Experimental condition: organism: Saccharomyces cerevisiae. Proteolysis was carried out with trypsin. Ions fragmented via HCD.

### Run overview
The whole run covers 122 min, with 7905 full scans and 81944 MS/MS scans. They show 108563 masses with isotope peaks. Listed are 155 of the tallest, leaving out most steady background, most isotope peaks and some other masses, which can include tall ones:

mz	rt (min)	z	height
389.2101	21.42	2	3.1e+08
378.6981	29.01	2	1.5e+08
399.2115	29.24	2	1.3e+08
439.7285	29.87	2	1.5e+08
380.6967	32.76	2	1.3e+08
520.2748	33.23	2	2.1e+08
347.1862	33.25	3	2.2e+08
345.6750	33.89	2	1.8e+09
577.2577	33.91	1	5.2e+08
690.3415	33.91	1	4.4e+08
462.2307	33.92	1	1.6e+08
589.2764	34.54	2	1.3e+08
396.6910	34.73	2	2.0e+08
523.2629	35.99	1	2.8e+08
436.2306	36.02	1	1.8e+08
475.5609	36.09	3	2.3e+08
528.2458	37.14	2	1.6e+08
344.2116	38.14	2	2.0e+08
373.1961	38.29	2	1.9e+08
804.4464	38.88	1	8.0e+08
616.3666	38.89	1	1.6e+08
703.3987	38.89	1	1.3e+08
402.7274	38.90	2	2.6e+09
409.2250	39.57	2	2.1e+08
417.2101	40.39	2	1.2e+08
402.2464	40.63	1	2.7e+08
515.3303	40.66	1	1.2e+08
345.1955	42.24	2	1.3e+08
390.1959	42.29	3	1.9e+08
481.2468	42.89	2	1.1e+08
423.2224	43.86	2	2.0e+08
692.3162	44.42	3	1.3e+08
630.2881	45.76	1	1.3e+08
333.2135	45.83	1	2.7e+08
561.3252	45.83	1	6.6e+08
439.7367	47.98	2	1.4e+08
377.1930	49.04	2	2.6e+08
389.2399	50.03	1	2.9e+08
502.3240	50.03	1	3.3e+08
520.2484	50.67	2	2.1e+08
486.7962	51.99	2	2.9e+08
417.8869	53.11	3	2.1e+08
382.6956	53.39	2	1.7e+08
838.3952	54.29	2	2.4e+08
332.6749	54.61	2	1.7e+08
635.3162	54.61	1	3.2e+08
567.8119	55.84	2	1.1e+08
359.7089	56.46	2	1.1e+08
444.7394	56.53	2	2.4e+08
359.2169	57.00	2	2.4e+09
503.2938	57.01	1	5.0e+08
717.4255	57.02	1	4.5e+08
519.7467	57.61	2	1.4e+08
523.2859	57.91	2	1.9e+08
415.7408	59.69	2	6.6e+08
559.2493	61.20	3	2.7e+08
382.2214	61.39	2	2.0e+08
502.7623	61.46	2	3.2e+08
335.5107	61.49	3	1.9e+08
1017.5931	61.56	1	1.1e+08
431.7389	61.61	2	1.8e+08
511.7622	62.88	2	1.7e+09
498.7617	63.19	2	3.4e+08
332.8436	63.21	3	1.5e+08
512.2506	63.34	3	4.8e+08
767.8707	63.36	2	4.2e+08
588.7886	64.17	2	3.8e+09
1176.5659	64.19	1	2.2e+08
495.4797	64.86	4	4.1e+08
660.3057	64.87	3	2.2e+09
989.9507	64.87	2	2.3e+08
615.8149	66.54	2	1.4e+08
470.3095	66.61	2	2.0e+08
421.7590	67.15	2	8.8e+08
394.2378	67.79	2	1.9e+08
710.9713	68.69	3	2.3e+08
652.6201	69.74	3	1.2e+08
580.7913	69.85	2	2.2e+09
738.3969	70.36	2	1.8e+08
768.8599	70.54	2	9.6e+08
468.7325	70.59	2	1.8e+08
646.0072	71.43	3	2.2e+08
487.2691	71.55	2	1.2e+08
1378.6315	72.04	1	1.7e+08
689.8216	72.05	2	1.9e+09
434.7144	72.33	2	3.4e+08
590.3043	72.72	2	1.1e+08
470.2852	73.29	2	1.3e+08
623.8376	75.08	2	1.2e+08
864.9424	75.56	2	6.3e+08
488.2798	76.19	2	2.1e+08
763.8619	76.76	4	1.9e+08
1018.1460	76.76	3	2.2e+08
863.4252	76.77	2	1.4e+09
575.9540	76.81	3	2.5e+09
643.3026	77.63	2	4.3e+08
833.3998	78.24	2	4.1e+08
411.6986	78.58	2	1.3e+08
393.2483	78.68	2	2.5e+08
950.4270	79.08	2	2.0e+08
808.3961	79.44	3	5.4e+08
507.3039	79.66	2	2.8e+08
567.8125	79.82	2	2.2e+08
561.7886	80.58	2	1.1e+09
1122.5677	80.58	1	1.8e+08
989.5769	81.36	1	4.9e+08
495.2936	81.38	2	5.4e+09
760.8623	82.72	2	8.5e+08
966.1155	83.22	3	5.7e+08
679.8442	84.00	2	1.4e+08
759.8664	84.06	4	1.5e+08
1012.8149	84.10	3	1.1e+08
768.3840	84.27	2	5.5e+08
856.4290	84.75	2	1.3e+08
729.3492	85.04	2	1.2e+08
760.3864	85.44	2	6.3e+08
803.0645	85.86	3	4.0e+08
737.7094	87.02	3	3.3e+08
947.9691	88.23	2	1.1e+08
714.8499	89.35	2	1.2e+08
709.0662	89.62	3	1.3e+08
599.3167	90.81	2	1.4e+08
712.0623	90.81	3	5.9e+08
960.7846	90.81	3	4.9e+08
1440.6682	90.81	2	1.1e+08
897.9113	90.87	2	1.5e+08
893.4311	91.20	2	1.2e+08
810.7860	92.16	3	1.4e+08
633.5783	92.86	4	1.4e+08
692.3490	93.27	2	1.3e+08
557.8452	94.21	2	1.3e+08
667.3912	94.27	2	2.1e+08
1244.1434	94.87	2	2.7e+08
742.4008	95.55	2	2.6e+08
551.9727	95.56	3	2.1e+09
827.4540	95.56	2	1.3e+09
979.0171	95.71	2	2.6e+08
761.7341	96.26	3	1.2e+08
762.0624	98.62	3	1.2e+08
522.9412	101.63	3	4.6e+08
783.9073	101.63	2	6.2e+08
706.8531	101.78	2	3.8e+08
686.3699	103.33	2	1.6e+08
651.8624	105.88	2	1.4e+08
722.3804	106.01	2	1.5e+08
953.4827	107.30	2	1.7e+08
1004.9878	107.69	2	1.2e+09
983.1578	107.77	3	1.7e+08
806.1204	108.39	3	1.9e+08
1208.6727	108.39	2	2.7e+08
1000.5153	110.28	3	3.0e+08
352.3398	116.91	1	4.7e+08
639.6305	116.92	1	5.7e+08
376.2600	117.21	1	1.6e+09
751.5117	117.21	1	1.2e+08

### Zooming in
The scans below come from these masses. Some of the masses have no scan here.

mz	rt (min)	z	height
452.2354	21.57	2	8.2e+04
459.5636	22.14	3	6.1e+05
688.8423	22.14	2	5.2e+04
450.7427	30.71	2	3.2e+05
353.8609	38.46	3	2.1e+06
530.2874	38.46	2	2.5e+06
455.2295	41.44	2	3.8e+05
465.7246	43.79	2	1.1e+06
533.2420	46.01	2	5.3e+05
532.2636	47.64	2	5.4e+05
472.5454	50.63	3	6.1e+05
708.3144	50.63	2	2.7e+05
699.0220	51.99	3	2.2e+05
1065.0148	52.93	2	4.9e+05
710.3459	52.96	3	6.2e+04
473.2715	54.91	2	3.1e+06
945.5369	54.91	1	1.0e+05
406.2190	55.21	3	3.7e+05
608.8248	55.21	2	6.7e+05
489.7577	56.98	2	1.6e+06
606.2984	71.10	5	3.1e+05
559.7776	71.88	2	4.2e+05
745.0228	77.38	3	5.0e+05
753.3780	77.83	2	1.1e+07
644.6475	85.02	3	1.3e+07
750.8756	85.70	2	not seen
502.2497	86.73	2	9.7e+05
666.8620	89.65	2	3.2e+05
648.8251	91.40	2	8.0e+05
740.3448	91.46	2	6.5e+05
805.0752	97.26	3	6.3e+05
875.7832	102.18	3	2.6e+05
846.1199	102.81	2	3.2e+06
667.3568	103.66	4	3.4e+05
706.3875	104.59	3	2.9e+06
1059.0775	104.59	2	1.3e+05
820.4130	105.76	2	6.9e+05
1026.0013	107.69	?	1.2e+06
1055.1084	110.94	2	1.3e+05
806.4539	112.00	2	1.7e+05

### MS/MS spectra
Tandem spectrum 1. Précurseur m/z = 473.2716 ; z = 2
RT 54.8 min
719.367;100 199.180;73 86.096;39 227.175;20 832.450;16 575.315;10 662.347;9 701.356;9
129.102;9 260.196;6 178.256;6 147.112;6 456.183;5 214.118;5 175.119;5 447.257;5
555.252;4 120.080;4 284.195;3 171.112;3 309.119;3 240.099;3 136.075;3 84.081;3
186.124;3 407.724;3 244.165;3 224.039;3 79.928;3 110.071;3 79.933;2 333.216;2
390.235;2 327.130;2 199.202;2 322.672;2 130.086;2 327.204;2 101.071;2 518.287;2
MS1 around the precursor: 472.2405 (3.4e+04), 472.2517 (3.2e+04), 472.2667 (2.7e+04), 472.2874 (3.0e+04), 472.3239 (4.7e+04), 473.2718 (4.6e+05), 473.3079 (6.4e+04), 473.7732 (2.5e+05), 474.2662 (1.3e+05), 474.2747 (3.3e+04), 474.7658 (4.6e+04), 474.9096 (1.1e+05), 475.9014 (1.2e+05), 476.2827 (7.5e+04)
Possible sequences:
* LLGSGAGGSVK (very strong)
Matched peaks:
- y9, 719.37
- a2, 199.18
- imm(L/I), 86.10
- b2, 227.18
- y10, 832.45
- y7, 575.32
- y8, 662.35
- y9-H2O, 701.36
- y1-H2O, 129.10
- y1, 147.11
- y5, 447.26
- b3, 284.20
- int LG, 171.11
- imm(K-NH3), 84.08
- y10-H2O^2, 407.72
- y3, 333.22
- y4, 390.24
- y8-H2O^2, 322.67
- y1-NH3, 130.09
- y6, 518.29

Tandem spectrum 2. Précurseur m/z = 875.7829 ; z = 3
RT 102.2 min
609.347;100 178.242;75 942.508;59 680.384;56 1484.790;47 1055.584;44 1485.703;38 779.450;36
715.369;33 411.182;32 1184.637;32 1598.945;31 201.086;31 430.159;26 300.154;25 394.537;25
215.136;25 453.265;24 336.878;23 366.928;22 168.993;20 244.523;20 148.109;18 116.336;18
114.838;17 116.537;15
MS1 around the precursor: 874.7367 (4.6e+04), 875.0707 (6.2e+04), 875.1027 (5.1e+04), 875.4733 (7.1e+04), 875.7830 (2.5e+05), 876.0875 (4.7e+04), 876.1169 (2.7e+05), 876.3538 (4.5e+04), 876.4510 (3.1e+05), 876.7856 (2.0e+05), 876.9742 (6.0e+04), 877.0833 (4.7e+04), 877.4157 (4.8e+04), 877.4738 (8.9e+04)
Possible sequences: no reliable match

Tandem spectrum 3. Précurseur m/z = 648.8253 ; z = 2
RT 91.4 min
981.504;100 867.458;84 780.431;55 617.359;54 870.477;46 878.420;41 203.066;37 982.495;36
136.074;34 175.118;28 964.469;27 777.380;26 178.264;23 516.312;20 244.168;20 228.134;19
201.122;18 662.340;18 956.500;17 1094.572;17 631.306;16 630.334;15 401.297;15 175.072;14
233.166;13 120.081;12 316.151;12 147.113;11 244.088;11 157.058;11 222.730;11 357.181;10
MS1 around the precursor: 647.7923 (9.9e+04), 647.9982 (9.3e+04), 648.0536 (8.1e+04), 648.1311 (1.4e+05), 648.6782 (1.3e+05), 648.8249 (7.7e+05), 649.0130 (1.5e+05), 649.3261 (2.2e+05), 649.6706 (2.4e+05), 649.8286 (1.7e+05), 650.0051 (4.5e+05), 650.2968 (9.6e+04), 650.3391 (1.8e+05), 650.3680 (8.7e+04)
Possible sequences:
* SDLNSYTDLLR (very strong)
Matched peaks:
- y8, 981.50
- y7, 867.46
- y6, 780.43
- y5, 617.36
- b2, 203.07
- imm(Y), 136.07
- y1, 175.12
- y8-NH3, 964.47
- y4, 516.31
- int LN, 228.13
- y9, 1094.57
- a2, 175.07
- b3, 316.15

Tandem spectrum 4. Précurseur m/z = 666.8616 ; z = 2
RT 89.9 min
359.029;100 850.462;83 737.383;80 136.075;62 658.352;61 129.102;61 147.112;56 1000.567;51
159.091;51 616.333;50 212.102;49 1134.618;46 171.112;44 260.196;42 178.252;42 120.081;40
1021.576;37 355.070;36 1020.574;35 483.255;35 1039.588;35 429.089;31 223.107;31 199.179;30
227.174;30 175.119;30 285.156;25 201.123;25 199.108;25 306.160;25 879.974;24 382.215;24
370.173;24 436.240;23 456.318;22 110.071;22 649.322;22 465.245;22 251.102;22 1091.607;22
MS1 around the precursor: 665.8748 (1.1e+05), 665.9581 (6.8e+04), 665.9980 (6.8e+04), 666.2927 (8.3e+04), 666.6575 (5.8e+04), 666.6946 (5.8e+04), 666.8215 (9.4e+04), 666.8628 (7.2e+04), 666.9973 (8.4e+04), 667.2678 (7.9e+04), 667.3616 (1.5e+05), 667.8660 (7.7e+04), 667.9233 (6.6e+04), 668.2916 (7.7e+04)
Possible sequences:
* TPNGLIFTNDLK (very strong)
Matched peaks:
- y7, 850.46
- y6, 737.38
- precursor-NH3^2, 658.35
- y1-H2O, 129.10
- y1, 147.11
- y11^2, 616.33
- int PN, 212.10
- y10, 1134.62
- a2, 171.11
- y2, 260.20
- imm(F), 120.08
- y9 isotope, 1021.58
- y9, 1020.57
- b5, 483.26
- int LI-CO, 199.18
- int LI, 227.17
- a3, 285.16
- b2, 199.11
- b4, 370.17
- b5-H2O, 465.25

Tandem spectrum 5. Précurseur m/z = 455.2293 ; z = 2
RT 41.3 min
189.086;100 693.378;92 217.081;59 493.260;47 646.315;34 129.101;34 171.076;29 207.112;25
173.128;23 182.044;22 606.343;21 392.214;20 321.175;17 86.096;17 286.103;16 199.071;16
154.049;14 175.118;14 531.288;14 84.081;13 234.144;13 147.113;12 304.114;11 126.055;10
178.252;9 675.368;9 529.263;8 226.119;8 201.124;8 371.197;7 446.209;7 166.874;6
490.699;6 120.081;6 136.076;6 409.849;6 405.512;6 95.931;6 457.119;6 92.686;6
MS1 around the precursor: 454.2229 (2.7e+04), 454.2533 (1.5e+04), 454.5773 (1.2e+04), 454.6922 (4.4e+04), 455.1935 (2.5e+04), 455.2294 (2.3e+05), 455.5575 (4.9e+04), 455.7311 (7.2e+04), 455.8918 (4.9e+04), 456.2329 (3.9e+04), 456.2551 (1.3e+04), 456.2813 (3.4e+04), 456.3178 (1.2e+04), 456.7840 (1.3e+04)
Possible sequences:
* SESLTASSK (very strong)
Matched peaks:
- a2, 189.09
- y7, 693.38
- b2, 217.08
- y5, 493.26
- y1-H2O, 129.10
- int SL-CO, 173.13
- y6, 606.34
- y4, 392.21
- y3, 321.18
- imm(L/I), 86.10
- b3-H2O, 286.10
- b2-H2O, 199.07
- imm(K-NH3), 84.08
- y2, 234.14
- y1, 147.11
- b3, 304.11
- y7-H2O, 675.37
- int SL, 201.12

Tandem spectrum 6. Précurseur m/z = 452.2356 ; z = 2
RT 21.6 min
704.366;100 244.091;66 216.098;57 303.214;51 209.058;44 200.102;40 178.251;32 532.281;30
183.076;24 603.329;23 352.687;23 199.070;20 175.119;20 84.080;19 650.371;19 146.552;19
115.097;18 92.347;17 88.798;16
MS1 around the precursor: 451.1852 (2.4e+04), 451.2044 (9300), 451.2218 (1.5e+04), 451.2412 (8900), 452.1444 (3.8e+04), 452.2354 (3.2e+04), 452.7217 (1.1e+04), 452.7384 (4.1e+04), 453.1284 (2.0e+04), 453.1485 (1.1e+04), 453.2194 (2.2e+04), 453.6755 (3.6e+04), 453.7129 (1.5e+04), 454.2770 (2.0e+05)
Possible sequences:
* AQTANDKR (very strong)
Matched peaks:
- y6, 704.37
- y2, 303.21
- b2, 200.10
- y4, 532.28
- b2-NH3, 183.08
- y6^2, 352.69
- y1, 175.12
- imm(K-NH3), 84.08

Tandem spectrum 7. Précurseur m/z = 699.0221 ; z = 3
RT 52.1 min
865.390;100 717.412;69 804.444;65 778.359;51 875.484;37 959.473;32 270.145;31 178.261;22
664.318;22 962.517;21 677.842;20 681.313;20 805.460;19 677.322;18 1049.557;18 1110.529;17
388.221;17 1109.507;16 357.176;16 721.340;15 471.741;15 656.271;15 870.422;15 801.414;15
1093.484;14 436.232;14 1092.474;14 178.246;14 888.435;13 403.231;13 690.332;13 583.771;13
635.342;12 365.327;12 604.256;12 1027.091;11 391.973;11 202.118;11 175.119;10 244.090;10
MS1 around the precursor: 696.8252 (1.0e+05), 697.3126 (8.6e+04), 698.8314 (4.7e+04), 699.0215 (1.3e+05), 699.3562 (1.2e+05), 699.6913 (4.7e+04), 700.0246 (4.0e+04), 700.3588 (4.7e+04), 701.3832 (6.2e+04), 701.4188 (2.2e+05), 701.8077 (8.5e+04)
Possible sequences:
* KSNLSSPSSASSSASPATTVTK (strong)
Matched peaks:
- y7, 717.41
- y8, 804.44
- y9, 875.48
- b10, 959.47
- int PAT, 270.15
- y10, 962.52
- b15-NH3^2, 681.31
- y11, 1049.56
- int SPAT, 357.18
- b9-H2O, 870.42
- b8, 801.41
- b9, 888.44

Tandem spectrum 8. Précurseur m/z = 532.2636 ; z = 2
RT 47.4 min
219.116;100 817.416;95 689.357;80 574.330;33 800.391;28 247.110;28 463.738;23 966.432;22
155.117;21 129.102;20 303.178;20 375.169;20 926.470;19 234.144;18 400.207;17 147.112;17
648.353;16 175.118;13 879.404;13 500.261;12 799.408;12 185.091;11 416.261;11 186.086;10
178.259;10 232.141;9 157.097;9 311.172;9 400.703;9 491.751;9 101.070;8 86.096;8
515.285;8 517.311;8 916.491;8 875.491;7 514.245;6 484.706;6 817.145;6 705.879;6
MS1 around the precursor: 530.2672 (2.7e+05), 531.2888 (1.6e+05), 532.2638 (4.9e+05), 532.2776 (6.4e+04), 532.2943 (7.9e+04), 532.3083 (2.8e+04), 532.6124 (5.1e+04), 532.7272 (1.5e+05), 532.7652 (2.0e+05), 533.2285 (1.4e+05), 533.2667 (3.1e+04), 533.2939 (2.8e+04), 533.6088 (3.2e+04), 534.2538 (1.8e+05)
Possible sequences:
* M(ox)INDGNQKK (moderate)
Matched peaks:
- y6, 689.36
- y5, 574.33
- y1-H2O, 129.10
- b3, 375.17
- y1, 147.11
- precursor-CH4SO^2, 500.26
- b3-CH4SO, 311.17
- imm(Q), 101.07
- imm(L/I), 86.10
- y4, 517.31
- y8, 916.49

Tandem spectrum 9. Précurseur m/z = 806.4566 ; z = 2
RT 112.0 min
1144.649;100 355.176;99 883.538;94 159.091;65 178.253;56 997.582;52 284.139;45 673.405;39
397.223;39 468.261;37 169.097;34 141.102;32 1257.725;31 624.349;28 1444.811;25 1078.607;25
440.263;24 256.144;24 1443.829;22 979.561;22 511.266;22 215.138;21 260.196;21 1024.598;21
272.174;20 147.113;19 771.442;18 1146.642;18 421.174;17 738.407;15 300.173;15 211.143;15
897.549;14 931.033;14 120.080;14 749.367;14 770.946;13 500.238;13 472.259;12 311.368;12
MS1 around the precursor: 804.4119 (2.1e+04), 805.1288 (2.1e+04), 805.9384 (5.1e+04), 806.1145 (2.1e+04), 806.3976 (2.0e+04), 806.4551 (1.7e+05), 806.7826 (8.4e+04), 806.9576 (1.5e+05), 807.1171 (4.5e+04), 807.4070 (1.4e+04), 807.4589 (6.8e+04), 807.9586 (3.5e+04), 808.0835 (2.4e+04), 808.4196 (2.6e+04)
Possible sequences:
* APWIFNPIWNIIK (very strong)
Matched peaks:
- y9, 1144.65
- b3, 355.18
- y7, 883.54
- imm(W), 159.09
- y8, 997.58
- int PW, 284.14
- y5, 673.41
- int PWI, 397.22
- b4, 468.26
- b2, 169.10
- a2, 141.10
- y10, 1257.73
- int PIWNI, 624.35
- a4, 440.26
- int PW-CO, 256.14
- int NPIW, 511.27
- y2, 260.20
- int WI-CO, 272.17
- y1, 147.11
- int WI, 300.17
- int PI, 211.14
- imm(F), 120.08

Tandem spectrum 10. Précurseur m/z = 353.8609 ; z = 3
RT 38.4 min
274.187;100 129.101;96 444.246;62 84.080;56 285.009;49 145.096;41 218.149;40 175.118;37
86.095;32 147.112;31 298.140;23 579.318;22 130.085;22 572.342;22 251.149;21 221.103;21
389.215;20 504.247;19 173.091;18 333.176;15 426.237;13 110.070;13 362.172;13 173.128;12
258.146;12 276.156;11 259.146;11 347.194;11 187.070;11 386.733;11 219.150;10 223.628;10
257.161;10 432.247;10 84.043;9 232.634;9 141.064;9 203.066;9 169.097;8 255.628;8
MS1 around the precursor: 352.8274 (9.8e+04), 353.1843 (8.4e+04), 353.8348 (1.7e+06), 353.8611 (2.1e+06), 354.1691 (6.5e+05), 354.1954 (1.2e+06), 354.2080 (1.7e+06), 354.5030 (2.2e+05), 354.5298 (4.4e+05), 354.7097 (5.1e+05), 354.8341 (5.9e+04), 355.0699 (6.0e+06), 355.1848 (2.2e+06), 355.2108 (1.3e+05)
Possible sequences:
* TADSIKPAEK (very strong)
Matched peaks:
- y1-H2O, 129.10
- y4, 444.25
- imm(K-NH3), 84.08
- a2, 145.10
- imm(L/I), 86.10
- y1, 147.11
- int PAE, 298.14
- y1-NH3, 130.09
- y5, 572.34
- b2, 173.09
- y4-H2O, 426.24
- y2-H2O, 258.15
- y2, 276.16
- y3, 347.19
- y7^2, 386.73
- imm(E-H2O), 84.04

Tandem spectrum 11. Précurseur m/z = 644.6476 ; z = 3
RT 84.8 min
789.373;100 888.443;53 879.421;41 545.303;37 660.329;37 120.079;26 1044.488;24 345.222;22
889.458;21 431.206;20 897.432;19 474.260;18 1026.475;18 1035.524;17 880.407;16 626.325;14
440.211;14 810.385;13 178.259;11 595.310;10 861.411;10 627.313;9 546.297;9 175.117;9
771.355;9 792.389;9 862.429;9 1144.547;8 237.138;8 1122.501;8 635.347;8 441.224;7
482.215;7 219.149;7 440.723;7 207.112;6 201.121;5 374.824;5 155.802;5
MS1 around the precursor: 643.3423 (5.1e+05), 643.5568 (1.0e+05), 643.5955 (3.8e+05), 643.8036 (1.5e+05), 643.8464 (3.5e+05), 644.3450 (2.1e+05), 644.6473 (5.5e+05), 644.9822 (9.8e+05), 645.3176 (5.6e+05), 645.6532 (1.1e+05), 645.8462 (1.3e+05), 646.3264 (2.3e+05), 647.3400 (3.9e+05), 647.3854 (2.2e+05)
Possible sequences:
* VHAC[+71.0371]IGGTSFVEDAEGLR (strong)
Matched peaks:
- y7, 789.37
- y8, 888.44
- b17^2, 879.42
- y5, 545.30
- y6, 660.33
- imm(F), 120.08
- b10, 1044.49
- y3, 345.22
- b9, 897.43
- y4, 474.26
- b10-H2O, 1026.48
- y9, 1035.52
- b9-H2O^2, 440.21
- b8, 810.39
- b5, 595.31
- y1, 175.12
- y7-H2O, 771.36
- b8-H2O, 792.39
- b2, 237.14
- b4, 482.22

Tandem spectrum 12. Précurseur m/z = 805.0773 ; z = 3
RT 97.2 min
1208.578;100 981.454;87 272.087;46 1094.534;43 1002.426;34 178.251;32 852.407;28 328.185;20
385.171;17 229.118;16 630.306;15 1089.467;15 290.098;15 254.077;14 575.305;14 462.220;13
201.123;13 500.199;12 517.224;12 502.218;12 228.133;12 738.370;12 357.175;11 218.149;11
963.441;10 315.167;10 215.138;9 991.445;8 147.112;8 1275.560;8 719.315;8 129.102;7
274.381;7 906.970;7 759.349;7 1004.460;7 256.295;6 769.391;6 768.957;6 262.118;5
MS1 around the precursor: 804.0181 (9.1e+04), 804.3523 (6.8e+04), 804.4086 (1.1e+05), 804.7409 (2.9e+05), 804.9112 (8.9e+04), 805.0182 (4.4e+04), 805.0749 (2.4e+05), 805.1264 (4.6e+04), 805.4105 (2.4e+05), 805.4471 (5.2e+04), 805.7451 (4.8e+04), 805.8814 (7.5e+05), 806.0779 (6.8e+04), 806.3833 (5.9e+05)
Possible sequences:
* LGIMEQKDSSINIENYLEDAK at M+3 (strong)
Matched peaks:
- y10, 1208.58
- y8, 981.45
- int DSS-H2O, 272.09
- y9, 1094.53
- y7, 852.41
- int DSS, 290.10
- y5, 575.31
- y4, 462.22
- y2-NH3, 201.12
- int IN, 228.13
- y6, 738.37
- int NIE, 357.18
- y2, 218.15
- y8-H2O, 963.44
- y3-H2O, 315.17
- y1, 147.11
- y1-H2O, 129.10

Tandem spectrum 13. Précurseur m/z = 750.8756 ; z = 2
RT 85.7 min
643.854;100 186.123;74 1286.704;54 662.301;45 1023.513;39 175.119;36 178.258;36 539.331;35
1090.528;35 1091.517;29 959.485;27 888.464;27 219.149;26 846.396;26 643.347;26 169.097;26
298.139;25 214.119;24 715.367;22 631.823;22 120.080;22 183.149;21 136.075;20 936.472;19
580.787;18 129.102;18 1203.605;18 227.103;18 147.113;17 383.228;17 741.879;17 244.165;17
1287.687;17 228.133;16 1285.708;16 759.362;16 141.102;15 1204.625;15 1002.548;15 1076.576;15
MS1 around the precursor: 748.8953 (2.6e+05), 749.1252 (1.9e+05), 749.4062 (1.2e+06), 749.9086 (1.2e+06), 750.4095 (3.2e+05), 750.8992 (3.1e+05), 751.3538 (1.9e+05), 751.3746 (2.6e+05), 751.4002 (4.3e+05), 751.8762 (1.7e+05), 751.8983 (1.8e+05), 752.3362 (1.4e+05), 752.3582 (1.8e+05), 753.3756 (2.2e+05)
Possible sequences:
* APEIMLSYQGYTK (very strong)
Matched peaks:
- b10, 1090.53
- y8, 959.49
- y7, 846.40
- b2, 169.10
- b3, 298.14
- imm(Y), 136.08
- y1-H2O, 129.10
- y10, 1203.61
- y1, 147.11
- precursor-H2O^2, 741.88
- y6, 759.36
- a2, 141.10

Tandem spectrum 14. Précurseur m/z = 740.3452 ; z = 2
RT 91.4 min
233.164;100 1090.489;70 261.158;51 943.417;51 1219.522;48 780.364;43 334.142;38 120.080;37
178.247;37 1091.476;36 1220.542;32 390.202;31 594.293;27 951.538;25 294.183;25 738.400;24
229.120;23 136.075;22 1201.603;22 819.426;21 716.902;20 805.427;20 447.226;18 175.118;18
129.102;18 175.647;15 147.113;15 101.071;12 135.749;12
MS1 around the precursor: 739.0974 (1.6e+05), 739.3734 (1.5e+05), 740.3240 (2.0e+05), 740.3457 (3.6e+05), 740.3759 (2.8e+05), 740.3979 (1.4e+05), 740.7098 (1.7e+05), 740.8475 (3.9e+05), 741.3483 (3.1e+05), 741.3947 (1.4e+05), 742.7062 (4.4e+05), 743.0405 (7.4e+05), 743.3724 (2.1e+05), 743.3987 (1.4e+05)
Possible sequences:
* LFEFYADC[+71.0371]SSVK (strong)
Matched peaks:
- a2, 233.16
- y9, 1090.49
- b2, 261.16
- y8, 943.42
- y10, 1219.52
- y7, 780.36
- imm(F), 120.08
- b3, 390.20
- y5, 594.29
- imm(Y), 136.08
- y1-H2O, 129.10
- y1, 147.11

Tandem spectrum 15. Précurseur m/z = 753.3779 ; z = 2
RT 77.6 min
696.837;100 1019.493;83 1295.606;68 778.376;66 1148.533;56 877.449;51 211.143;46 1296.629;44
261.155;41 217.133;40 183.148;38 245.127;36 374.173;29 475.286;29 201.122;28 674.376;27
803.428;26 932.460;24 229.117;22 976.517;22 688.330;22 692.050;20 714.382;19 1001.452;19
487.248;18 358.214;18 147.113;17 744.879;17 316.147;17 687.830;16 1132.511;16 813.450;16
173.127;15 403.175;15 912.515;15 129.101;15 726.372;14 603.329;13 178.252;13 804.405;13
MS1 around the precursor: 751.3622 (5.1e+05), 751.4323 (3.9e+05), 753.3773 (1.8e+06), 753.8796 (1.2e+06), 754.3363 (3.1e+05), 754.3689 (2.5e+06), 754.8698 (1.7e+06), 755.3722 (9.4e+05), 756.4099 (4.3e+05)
Possible sequences:
* LPFESEEAQTLNK (very strong)
Matched peaks:
- y12^2, 696.84
- y9, 1019.49
- y11, 1295.61
- y10, 1148.53
- b2, 211.14
- y2, 261.16
- int PF-CO, 217.13
- a2, 183.15
- int PF, 245.13
- y4, 475.29
- y6, 674.38
- y7, 803.43
- y8, 932.46
- y12-NH3^2, 688.33
- b4, 487.25
- b3, 358.21
- y1, 147.11
- precursor-NH3^2, 744.88
- y12-H2O^2, 687.83
- b10, 1132.51
- y1-H2O, 129.10

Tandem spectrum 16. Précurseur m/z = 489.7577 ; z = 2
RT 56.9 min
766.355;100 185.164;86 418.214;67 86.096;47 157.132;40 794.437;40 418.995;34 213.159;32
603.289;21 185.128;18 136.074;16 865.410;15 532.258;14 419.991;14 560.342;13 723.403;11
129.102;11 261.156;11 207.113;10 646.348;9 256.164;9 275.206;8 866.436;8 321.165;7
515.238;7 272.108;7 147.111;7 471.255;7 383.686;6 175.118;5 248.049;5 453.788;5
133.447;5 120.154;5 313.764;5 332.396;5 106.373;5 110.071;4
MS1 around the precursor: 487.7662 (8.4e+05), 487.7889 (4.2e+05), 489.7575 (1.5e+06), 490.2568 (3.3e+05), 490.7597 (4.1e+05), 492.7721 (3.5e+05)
Possible sequences:
* IVYANPC[+71.0371]K (strong)
Matched peaks:
- y6, 766.36
- a2, 185.16
- y3, 418.21
- imm(L/I), 86.10
- b2, 213.16
- y5, 603.29
- imm(Y), 136.07
- y7, 865.41
- y4, 532.26
- y1-H2O, 129.10
- y2, 321.17
- y4-NH3, 515.24
- int PC[+71.0371], 272.11
- y1, 147.11
- y6^2, 383.69

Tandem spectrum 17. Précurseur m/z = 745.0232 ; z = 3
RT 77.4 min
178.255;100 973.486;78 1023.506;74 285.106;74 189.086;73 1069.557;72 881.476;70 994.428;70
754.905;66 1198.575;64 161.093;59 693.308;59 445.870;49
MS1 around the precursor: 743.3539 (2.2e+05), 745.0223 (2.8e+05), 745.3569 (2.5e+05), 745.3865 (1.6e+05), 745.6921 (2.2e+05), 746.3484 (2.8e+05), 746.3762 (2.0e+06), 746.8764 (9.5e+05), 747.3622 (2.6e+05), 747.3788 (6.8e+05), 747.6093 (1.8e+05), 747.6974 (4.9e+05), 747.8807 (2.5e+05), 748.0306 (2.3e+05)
Possible sequences:
* TSTSSM(ox)DPVIESTGSSFLDKK (weak)
Matched peaks:
- b2, 189.09
- y10, 1069.56
- y8, 881.48
- y11, 1198.58
- a2, 161.09

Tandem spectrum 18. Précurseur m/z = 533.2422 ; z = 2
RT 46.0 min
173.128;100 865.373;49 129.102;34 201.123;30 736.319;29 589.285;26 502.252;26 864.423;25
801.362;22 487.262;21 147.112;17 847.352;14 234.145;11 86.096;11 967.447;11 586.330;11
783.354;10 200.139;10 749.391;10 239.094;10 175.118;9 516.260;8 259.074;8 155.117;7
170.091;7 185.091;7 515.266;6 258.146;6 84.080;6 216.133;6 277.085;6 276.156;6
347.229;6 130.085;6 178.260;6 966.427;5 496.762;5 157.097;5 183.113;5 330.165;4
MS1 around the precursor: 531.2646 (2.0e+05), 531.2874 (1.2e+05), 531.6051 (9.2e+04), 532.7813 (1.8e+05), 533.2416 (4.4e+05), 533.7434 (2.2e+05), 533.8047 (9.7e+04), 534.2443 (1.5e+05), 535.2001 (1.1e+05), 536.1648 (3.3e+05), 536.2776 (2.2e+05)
Possible sequences:
* SLEM(ox)SPEEK (very strong)
Matched peaks:
- a2, 173.13
- y7, 865.37
- y1-H2O, 129.10
- b2, 201.12
- y6, 736.32
- y5, 589.29
- y4, 502.25
- y7-CH4SO, 801.36
- y1, 147.11
- y7-H2O, 847.35
- imm(L/I), 86.10
- int EM(ox)-H2O, 259.07
- int SP, 185.09
- y2-H2O, 258.15
- imm(K-NH3), 84.08
- int EM(ox), 277.09
- y2, 276.16
- y1-NH3, 130.09
- int SP-CO, 157.10
- b2-H2O, 183.11
- b3, 330.17

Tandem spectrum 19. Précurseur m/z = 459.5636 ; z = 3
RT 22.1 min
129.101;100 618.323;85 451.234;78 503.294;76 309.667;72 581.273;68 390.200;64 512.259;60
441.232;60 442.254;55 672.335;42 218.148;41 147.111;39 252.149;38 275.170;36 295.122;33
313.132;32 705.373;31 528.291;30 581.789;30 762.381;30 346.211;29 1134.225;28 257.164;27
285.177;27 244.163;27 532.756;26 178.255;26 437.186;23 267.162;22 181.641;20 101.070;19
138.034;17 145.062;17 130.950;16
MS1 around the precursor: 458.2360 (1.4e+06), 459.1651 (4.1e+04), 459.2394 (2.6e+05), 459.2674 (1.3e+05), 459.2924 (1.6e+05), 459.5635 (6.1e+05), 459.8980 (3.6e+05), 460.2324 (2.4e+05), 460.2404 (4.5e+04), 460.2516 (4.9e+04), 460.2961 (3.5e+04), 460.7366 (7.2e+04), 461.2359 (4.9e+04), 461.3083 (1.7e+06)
Possible sequences:
* KSPSAGSGSN(deam)GGNKK (very strong)
Matched peaks:
- y1-H2O, 129.10
- y6, 618.32
- y5, 503.29
- y6^2, 309.67
- y13^2, 581.27
- b8, 672.34
- y1, 147.11
- y5^2, 252.15
- y8, 762.38
- y12^2, 532.76

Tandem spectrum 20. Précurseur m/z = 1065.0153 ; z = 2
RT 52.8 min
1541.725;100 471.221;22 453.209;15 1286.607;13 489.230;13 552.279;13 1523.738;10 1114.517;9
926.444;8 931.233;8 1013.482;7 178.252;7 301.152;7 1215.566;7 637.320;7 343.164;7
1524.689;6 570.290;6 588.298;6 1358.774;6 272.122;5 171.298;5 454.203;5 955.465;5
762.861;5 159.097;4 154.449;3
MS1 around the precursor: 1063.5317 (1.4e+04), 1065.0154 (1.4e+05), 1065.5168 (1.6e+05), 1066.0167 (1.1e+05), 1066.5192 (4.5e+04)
Possible sequences:
* STTAGAVPSAATTSTTSTTSNSK (strong)
Matched peaks:
- y16, 1541.73
- b6-H2O, 471.22
- y13, 1286.61
- b6, 489.23
- y16-H2O, 1523.74
- y11, 1114.52
- y9, 926.44
- y10, 1013.48
- int TAGA, 301.15
- y12, 1215.57
- y6, 637.32
- b4-H2O, 343.16
- y16-NH3, 1524.69
- b7-H2O, 570.29
- b7, 588.30
- b3-H2O, 272.12
- y16-NH3^2, 762.86

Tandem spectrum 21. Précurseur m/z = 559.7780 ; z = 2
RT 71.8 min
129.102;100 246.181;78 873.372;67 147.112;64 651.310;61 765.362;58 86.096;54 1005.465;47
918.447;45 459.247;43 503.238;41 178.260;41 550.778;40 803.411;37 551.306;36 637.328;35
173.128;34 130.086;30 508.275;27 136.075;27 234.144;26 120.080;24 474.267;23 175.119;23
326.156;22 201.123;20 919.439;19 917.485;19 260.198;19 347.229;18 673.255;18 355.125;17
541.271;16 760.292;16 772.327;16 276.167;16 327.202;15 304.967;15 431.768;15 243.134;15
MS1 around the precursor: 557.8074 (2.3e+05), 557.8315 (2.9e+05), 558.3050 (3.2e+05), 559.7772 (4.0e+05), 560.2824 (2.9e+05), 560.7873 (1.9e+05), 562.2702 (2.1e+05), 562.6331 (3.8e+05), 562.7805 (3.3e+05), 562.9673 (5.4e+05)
Possible sequences:
* LSDSAHFDVK (very strong)
Matched peaks:
- y1-H2O, 129.10
- y2, 246.18
- b8, 873.37
- y1, 147.11
- imm(L/I), 86.10
- y9, 1005.47
- y8, 918.45
- y9^2, 503.24
- precursor-H2O^2, 550.78
- y7, 803.41
- a2, 173.13
- y1-NH3, 130.09
- y4, 508.28
- imm(F), 120.08
- b2, 201.12

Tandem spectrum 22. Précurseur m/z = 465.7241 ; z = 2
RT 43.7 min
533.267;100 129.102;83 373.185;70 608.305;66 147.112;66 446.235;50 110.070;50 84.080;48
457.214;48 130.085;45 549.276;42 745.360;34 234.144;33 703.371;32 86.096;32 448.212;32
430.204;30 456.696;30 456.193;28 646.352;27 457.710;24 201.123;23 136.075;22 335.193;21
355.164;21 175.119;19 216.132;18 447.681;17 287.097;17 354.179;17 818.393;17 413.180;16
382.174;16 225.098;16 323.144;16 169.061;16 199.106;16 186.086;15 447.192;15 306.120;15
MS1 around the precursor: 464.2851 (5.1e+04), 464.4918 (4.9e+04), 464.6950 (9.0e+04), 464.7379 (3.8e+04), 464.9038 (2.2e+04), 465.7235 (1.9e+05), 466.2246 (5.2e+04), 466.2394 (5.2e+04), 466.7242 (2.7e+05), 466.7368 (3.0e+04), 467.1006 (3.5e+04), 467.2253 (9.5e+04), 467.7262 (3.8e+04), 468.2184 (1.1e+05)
Possible sequences:
* ANHSWTSK (very strong)
Matched peaks:
- y1-H2O, 129.10
- y6^2, 373.19
- y5, 608.31
- y1, 147.11
- imm(H), 110.07
- imm(K-NH3), 84.08
- precursor-NH3^2, 457.21
- y1-NH3, 130.09
- y6, 745.36
- y2, 234.14
- y7^2, 430.20
- y3, 335.19
- y2-H2O, 216.13
- int HS, 225.10
- b3, 323.14
- b2-NH3, 169.06
- b2, 186.09
- b3-NH3, 306.12

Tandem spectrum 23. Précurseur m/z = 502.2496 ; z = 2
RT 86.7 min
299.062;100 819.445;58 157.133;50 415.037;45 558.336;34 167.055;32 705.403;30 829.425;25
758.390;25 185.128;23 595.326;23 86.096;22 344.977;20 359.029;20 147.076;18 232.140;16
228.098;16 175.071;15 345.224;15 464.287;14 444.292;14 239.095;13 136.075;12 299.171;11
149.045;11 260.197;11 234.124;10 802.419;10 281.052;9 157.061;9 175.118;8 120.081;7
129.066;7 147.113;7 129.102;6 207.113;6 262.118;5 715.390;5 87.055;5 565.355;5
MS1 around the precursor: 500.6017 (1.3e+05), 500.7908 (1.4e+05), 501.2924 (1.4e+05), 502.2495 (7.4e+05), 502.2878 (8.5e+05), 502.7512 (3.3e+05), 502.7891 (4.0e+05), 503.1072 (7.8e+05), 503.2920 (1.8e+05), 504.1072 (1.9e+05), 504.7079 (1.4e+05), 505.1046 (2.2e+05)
Possible sequences:
* SSAYMGFLK (very strong)
Matched peaks:
- y7, 829.43
- y6, 758.39
- y5, 595.33
- imm(L/I), 86.10
- a2, 147.08
- b3-H2O, 228.10
- b2, 175.07
- y4, 464.29
- imm(Y), 136.08
- y2, 260.20
- b2-H2O, 157.06
- imm(F), 120.08
- y1, 147.11
- y1-H2O, 129.10
Further peaks fit a co-eluting peptide: ALNFNVIGR (2+, m/z 502.29): y1 175.12, b2 185.13, y2 232.14, b3 299.17, y3 345.22, y4 444.29, y5 558.34, y6 705.40, y7 819.45

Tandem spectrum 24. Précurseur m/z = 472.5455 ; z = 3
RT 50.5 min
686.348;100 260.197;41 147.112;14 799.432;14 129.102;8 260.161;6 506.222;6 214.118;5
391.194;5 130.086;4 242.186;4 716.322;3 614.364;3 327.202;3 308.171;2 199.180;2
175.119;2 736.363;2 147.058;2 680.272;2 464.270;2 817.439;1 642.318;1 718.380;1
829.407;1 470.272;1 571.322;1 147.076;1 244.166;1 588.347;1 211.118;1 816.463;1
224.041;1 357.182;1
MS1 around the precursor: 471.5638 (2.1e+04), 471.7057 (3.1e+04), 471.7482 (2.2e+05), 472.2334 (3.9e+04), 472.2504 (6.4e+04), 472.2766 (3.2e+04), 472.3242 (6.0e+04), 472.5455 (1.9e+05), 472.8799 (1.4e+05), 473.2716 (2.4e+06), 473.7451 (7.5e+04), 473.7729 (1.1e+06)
Possible sequences:
* IGHLAEDC[+71.0371]DSER (strong)
Matched peaks:
- y4, 506.22
- y3, 391.19
- b3, 308.17
- y1, 175.12
- b7, 736.36
- y5, 680.27

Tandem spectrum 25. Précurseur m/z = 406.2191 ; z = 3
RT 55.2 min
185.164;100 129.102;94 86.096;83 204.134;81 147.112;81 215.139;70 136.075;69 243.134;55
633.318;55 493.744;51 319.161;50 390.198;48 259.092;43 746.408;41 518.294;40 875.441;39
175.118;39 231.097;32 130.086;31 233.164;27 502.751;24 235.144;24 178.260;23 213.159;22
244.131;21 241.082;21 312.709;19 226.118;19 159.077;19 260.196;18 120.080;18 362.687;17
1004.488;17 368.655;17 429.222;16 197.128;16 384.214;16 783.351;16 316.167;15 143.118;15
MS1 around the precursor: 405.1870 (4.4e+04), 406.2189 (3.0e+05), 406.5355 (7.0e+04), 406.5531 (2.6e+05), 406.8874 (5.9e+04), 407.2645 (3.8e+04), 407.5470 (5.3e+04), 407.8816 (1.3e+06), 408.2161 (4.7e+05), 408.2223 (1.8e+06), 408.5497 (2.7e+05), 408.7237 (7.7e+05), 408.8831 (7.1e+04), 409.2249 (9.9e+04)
Possible sequences:
* VLEEIDKAN(deam)GK (very strong)
Matched peaks:
- a2, 185.16
- y1-H2O, 129.10
- imm(L/I), 86.10
- y2, 204.13
- y1, 147.11
- int LE-CO, 215.14
- int LE, 243.13
- y6, 633.32
- y9-H2O^2, 493.74
- y3, 319.16
- y4, 390.20
- int EE, 259.09
- y7, 746.41
- y5, 518.29
- y8, 875.44
- int EE-CO, 231.10
- y1-NH3, 130.09
- y9^2, 502.75
- b2, 213.16
- int DK, 244.13
- int EE-H2O, 241.08
- y9, 1004.49
- y8-H2O^2, 429.22

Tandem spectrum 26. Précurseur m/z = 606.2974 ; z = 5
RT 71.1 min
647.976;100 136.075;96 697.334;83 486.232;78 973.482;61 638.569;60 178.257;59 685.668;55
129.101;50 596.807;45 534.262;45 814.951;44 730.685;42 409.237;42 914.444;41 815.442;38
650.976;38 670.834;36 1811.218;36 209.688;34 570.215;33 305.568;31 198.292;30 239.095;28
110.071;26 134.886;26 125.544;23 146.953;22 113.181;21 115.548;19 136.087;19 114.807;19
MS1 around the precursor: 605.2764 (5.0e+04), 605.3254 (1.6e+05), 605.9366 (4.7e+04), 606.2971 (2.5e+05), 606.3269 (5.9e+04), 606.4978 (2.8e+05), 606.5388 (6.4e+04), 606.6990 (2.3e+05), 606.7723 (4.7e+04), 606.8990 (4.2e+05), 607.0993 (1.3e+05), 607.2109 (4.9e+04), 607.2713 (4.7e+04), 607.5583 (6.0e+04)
Possible sequences:
* TM(ox)TKPFVEKPVDGEDHNIYIYYHSK (weak)
Matched peaks:
- b17^3, 647.98
- imm(Y), 136.08
- y5, 697.33
- y7, 973.48
- b18^3, 685.67
- y1-H2O, 129.10
- y4, 534.26
- b16^2, 914.44
- imm(H), 110.07

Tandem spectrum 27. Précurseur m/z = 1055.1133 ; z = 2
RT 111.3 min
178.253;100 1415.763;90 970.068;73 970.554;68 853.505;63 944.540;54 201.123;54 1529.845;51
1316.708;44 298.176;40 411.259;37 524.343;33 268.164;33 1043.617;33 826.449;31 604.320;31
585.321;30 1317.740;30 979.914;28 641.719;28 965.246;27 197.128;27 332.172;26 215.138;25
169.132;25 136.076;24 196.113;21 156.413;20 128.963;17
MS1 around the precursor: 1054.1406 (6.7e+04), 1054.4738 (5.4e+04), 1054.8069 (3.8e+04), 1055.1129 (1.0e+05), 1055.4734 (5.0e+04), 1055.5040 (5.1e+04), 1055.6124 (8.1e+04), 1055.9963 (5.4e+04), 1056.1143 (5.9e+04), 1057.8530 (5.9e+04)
Possible sequences:
* GIPVTLIVDSAVGAVIDKVDK (strong)
Matched peaks:
- y14, 1415.76
- y19^2, 970.07
- y9, 944.54
- y13, 1316.71
- int PVT, 298.18
- int IPVT, 411.26
- int PVTLI, 524.34
- b3, 268.16
- y10, 1043.62
- y5, 604.32

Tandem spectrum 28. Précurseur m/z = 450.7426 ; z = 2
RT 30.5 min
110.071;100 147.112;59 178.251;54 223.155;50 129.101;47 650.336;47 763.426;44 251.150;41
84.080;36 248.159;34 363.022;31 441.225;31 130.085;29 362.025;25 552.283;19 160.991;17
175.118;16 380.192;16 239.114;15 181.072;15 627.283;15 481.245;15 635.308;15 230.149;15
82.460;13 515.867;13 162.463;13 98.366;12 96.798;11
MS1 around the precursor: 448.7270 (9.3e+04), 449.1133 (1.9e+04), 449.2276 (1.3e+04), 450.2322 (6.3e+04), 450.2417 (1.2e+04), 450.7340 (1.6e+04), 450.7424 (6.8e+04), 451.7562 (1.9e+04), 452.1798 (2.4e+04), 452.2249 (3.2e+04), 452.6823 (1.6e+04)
Possible sequences:
* HLETATTK (very strong)
Matched peaks:
- imm(H), 110.07
- y1, 147.11
- a2, 223.16
- y1-H2O, 129.10
- y6, 650.34
- y7, 763.43
- b2, 251.15
- imm(K-NH3), 84.08
- y2, 248.16
- y1-NH3, 130.09
- b5, 552.28
- b3, 380.19
- b4, 481.25
- b6-H2O, 635.31
- y2-H2O, 230.15

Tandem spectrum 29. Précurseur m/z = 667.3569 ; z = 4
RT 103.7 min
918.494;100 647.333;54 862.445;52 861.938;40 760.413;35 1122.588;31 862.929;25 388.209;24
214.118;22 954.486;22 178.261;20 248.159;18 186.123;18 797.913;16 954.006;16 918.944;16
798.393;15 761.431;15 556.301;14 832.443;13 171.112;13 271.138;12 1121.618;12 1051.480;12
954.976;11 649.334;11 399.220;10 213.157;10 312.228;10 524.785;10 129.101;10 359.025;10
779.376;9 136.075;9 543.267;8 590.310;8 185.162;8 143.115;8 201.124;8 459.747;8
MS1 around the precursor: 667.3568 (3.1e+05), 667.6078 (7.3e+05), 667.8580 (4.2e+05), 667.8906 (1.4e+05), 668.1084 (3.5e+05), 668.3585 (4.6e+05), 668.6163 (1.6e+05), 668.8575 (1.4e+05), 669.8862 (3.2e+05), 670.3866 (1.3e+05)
Possible sequences:
* IHHPAPTSIFNHLEQLALGVQDTK (strong)
Matched peaks:
- b16^2, 918.49
- y6, 647.33
- b15^2 isotope, 862.45
- b15^2, 861.94
- y7, 760.41
- b3, 388.21
- y2, 248.16
- b14^2, 797.91
- b17^2, 954.01
- b5, 556.30
- int LG, 171.11
- y1-H2O, 129.10
- y5, 590.31
- int SI, 201.12

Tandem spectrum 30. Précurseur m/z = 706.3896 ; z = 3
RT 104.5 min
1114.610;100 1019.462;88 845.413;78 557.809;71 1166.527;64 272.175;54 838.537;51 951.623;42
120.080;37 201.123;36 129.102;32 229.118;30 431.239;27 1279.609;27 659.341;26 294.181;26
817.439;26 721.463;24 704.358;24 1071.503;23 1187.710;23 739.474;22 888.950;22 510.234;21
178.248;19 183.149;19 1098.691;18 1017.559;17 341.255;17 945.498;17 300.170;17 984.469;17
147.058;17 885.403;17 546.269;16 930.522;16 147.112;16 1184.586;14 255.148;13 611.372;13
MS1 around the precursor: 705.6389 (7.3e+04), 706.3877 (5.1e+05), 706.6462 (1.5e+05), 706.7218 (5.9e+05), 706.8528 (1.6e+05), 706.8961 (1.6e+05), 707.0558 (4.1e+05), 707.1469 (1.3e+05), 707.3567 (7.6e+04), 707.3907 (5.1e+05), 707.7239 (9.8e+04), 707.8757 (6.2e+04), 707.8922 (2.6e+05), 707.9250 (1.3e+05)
Possible sequences:
* KVLPTLSVLFC[+71.0371]GEIDHFK (strong)
Matched peaks:
- y8, 1019.46
- y7, 845.41
- y9, 1166.53
- b8, 838.54
- b9, 951.62
- imm(F), 120.08
- int LS, 201.12
- y1-H2O, 129.10
- y3, 431.24
- y10, 1279.61
- y2, 294.18
- b7-H2O, 721.46
- b7, 739.47
- y15^2, 888.95
- y8^2, 510.23
- b10, 1098.69
- b3, 341.26
- y16^2, 945.50
- y4, 546.27
- y1, 147.11
- int PTLSVL, 611.37
Further peaks fit a co-eluting peptide: DILSVDYTDIMK (2+, m/z 706.85): b2 229.12, y7 885.40, y8 984.47, y9 1071.50, y10 1184.59

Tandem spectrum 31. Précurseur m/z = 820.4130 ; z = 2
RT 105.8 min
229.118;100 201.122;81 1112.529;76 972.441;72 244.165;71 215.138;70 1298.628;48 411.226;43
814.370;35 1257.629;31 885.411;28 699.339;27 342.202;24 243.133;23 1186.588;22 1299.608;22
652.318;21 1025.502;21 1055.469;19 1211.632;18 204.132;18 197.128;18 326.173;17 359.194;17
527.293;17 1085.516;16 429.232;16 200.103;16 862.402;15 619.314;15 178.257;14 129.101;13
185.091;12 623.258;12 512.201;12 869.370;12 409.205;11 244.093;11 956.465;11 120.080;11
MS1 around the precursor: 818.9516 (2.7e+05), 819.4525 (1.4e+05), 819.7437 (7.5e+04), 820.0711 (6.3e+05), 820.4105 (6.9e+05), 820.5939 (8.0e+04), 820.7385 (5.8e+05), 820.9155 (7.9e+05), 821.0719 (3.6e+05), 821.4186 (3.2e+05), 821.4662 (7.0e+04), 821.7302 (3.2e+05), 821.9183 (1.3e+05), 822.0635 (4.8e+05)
Possible sequences:
* DLLSVSYNEFIDPK (very strong)
Matched peaks:
- b2, 229.12
- a2, 201.12
- y9, 1112.53
- y2, 244.17
- y11, 1298.63
- b4-H2O, 411.23
- b3, 342.20
- y8, 1025.50
- int IDP, 326.17
- y3, 359.19
- b4, 429.23
- y1-H2O, 129.10
- int NE, 244.09
- imm(F), 120.08

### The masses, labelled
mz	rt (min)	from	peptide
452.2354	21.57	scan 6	AQTANDKR
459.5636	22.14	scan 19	KSPSAGSGSN(deam)GGNKK
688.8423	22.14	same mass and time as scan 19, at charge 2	KSPSAGSGSN(deam)GGNKK
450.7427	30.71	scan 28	HLETATTK
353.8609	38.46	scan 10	TADSIKPAEK
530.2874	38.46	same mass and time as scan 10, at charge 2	TADSIKPAEK
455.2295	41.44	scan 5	SESLTASSK
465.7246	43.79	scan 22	ANHSWTSK
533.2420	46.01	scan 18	SLEM(ox)SPEEK
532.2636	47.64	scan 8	M(ox)INDGNQKK (uncertain)
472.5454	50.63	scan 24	IGHLAEDC[+71.0371]DSER
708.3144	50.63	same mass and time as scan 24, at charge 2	IGHLAEDC[+71.0371]DSER
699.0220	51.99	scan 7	KSNLSSPSSASSSASPATTVTK
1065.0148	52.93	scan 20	STTAGAVPSAATTSTTSTTSNSK
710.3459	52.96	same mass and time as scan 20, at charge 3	STTAGAVPSAATTSTTSTTSNSK
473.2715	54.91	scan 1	LLGSGAGGSVK
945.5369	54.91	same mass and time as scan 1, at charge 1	LLGSGAGGSVK
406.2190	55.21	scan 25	VLEEIDKAN(deam)GK
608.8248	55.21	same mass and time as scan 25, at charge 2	VLEEIDKAN(deam)GK
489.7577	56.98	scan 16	IVYANPC[+71.0371]K
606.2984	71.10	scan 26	TM(ox)TKPFVEKPVDGEDHNIYIYYHSK (uncertain)
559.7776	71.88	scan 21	LSDSAHFDVK
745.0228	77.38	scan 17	TSTSSM(ox)DPVIESTGSSFLDKK (uncertain)
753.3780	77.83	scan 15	LPFESEEAQTLNK
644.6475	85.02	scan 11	VHAC[+71.0371]IGGTSFVEDAEGLR
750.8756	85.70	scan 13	APEIMLSYQGYTK
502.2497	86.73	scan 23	SSAYMGFLK
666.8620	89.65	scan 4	TPNGLIFTNDLK
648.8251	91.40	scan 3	SDLNSYTDLLR
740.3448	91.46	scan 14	LFEFYADC[+71.0371]SSVK
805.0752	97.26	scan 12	LGIMEQKDSSINIENYLEDAK at M+3
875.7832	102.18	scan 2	unknown
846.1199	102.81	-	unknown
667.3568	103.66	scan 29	IHHPAPTSIFNHLEQLALGVQDTK
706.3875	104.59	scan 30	KVLPTLSVLFC[+71.0371]GEIDHFK
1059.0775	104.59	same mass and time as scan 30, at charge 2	KVLPTLSVLFC[+71.0371]GEIDHFK
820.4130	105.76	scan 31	DLLSVSYNEFIDPK
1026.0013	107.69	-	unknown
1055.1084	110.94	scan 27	GIPVTLIVDSAVGAVIDKVDK
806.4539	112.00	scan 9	APWIFNPIWNIIK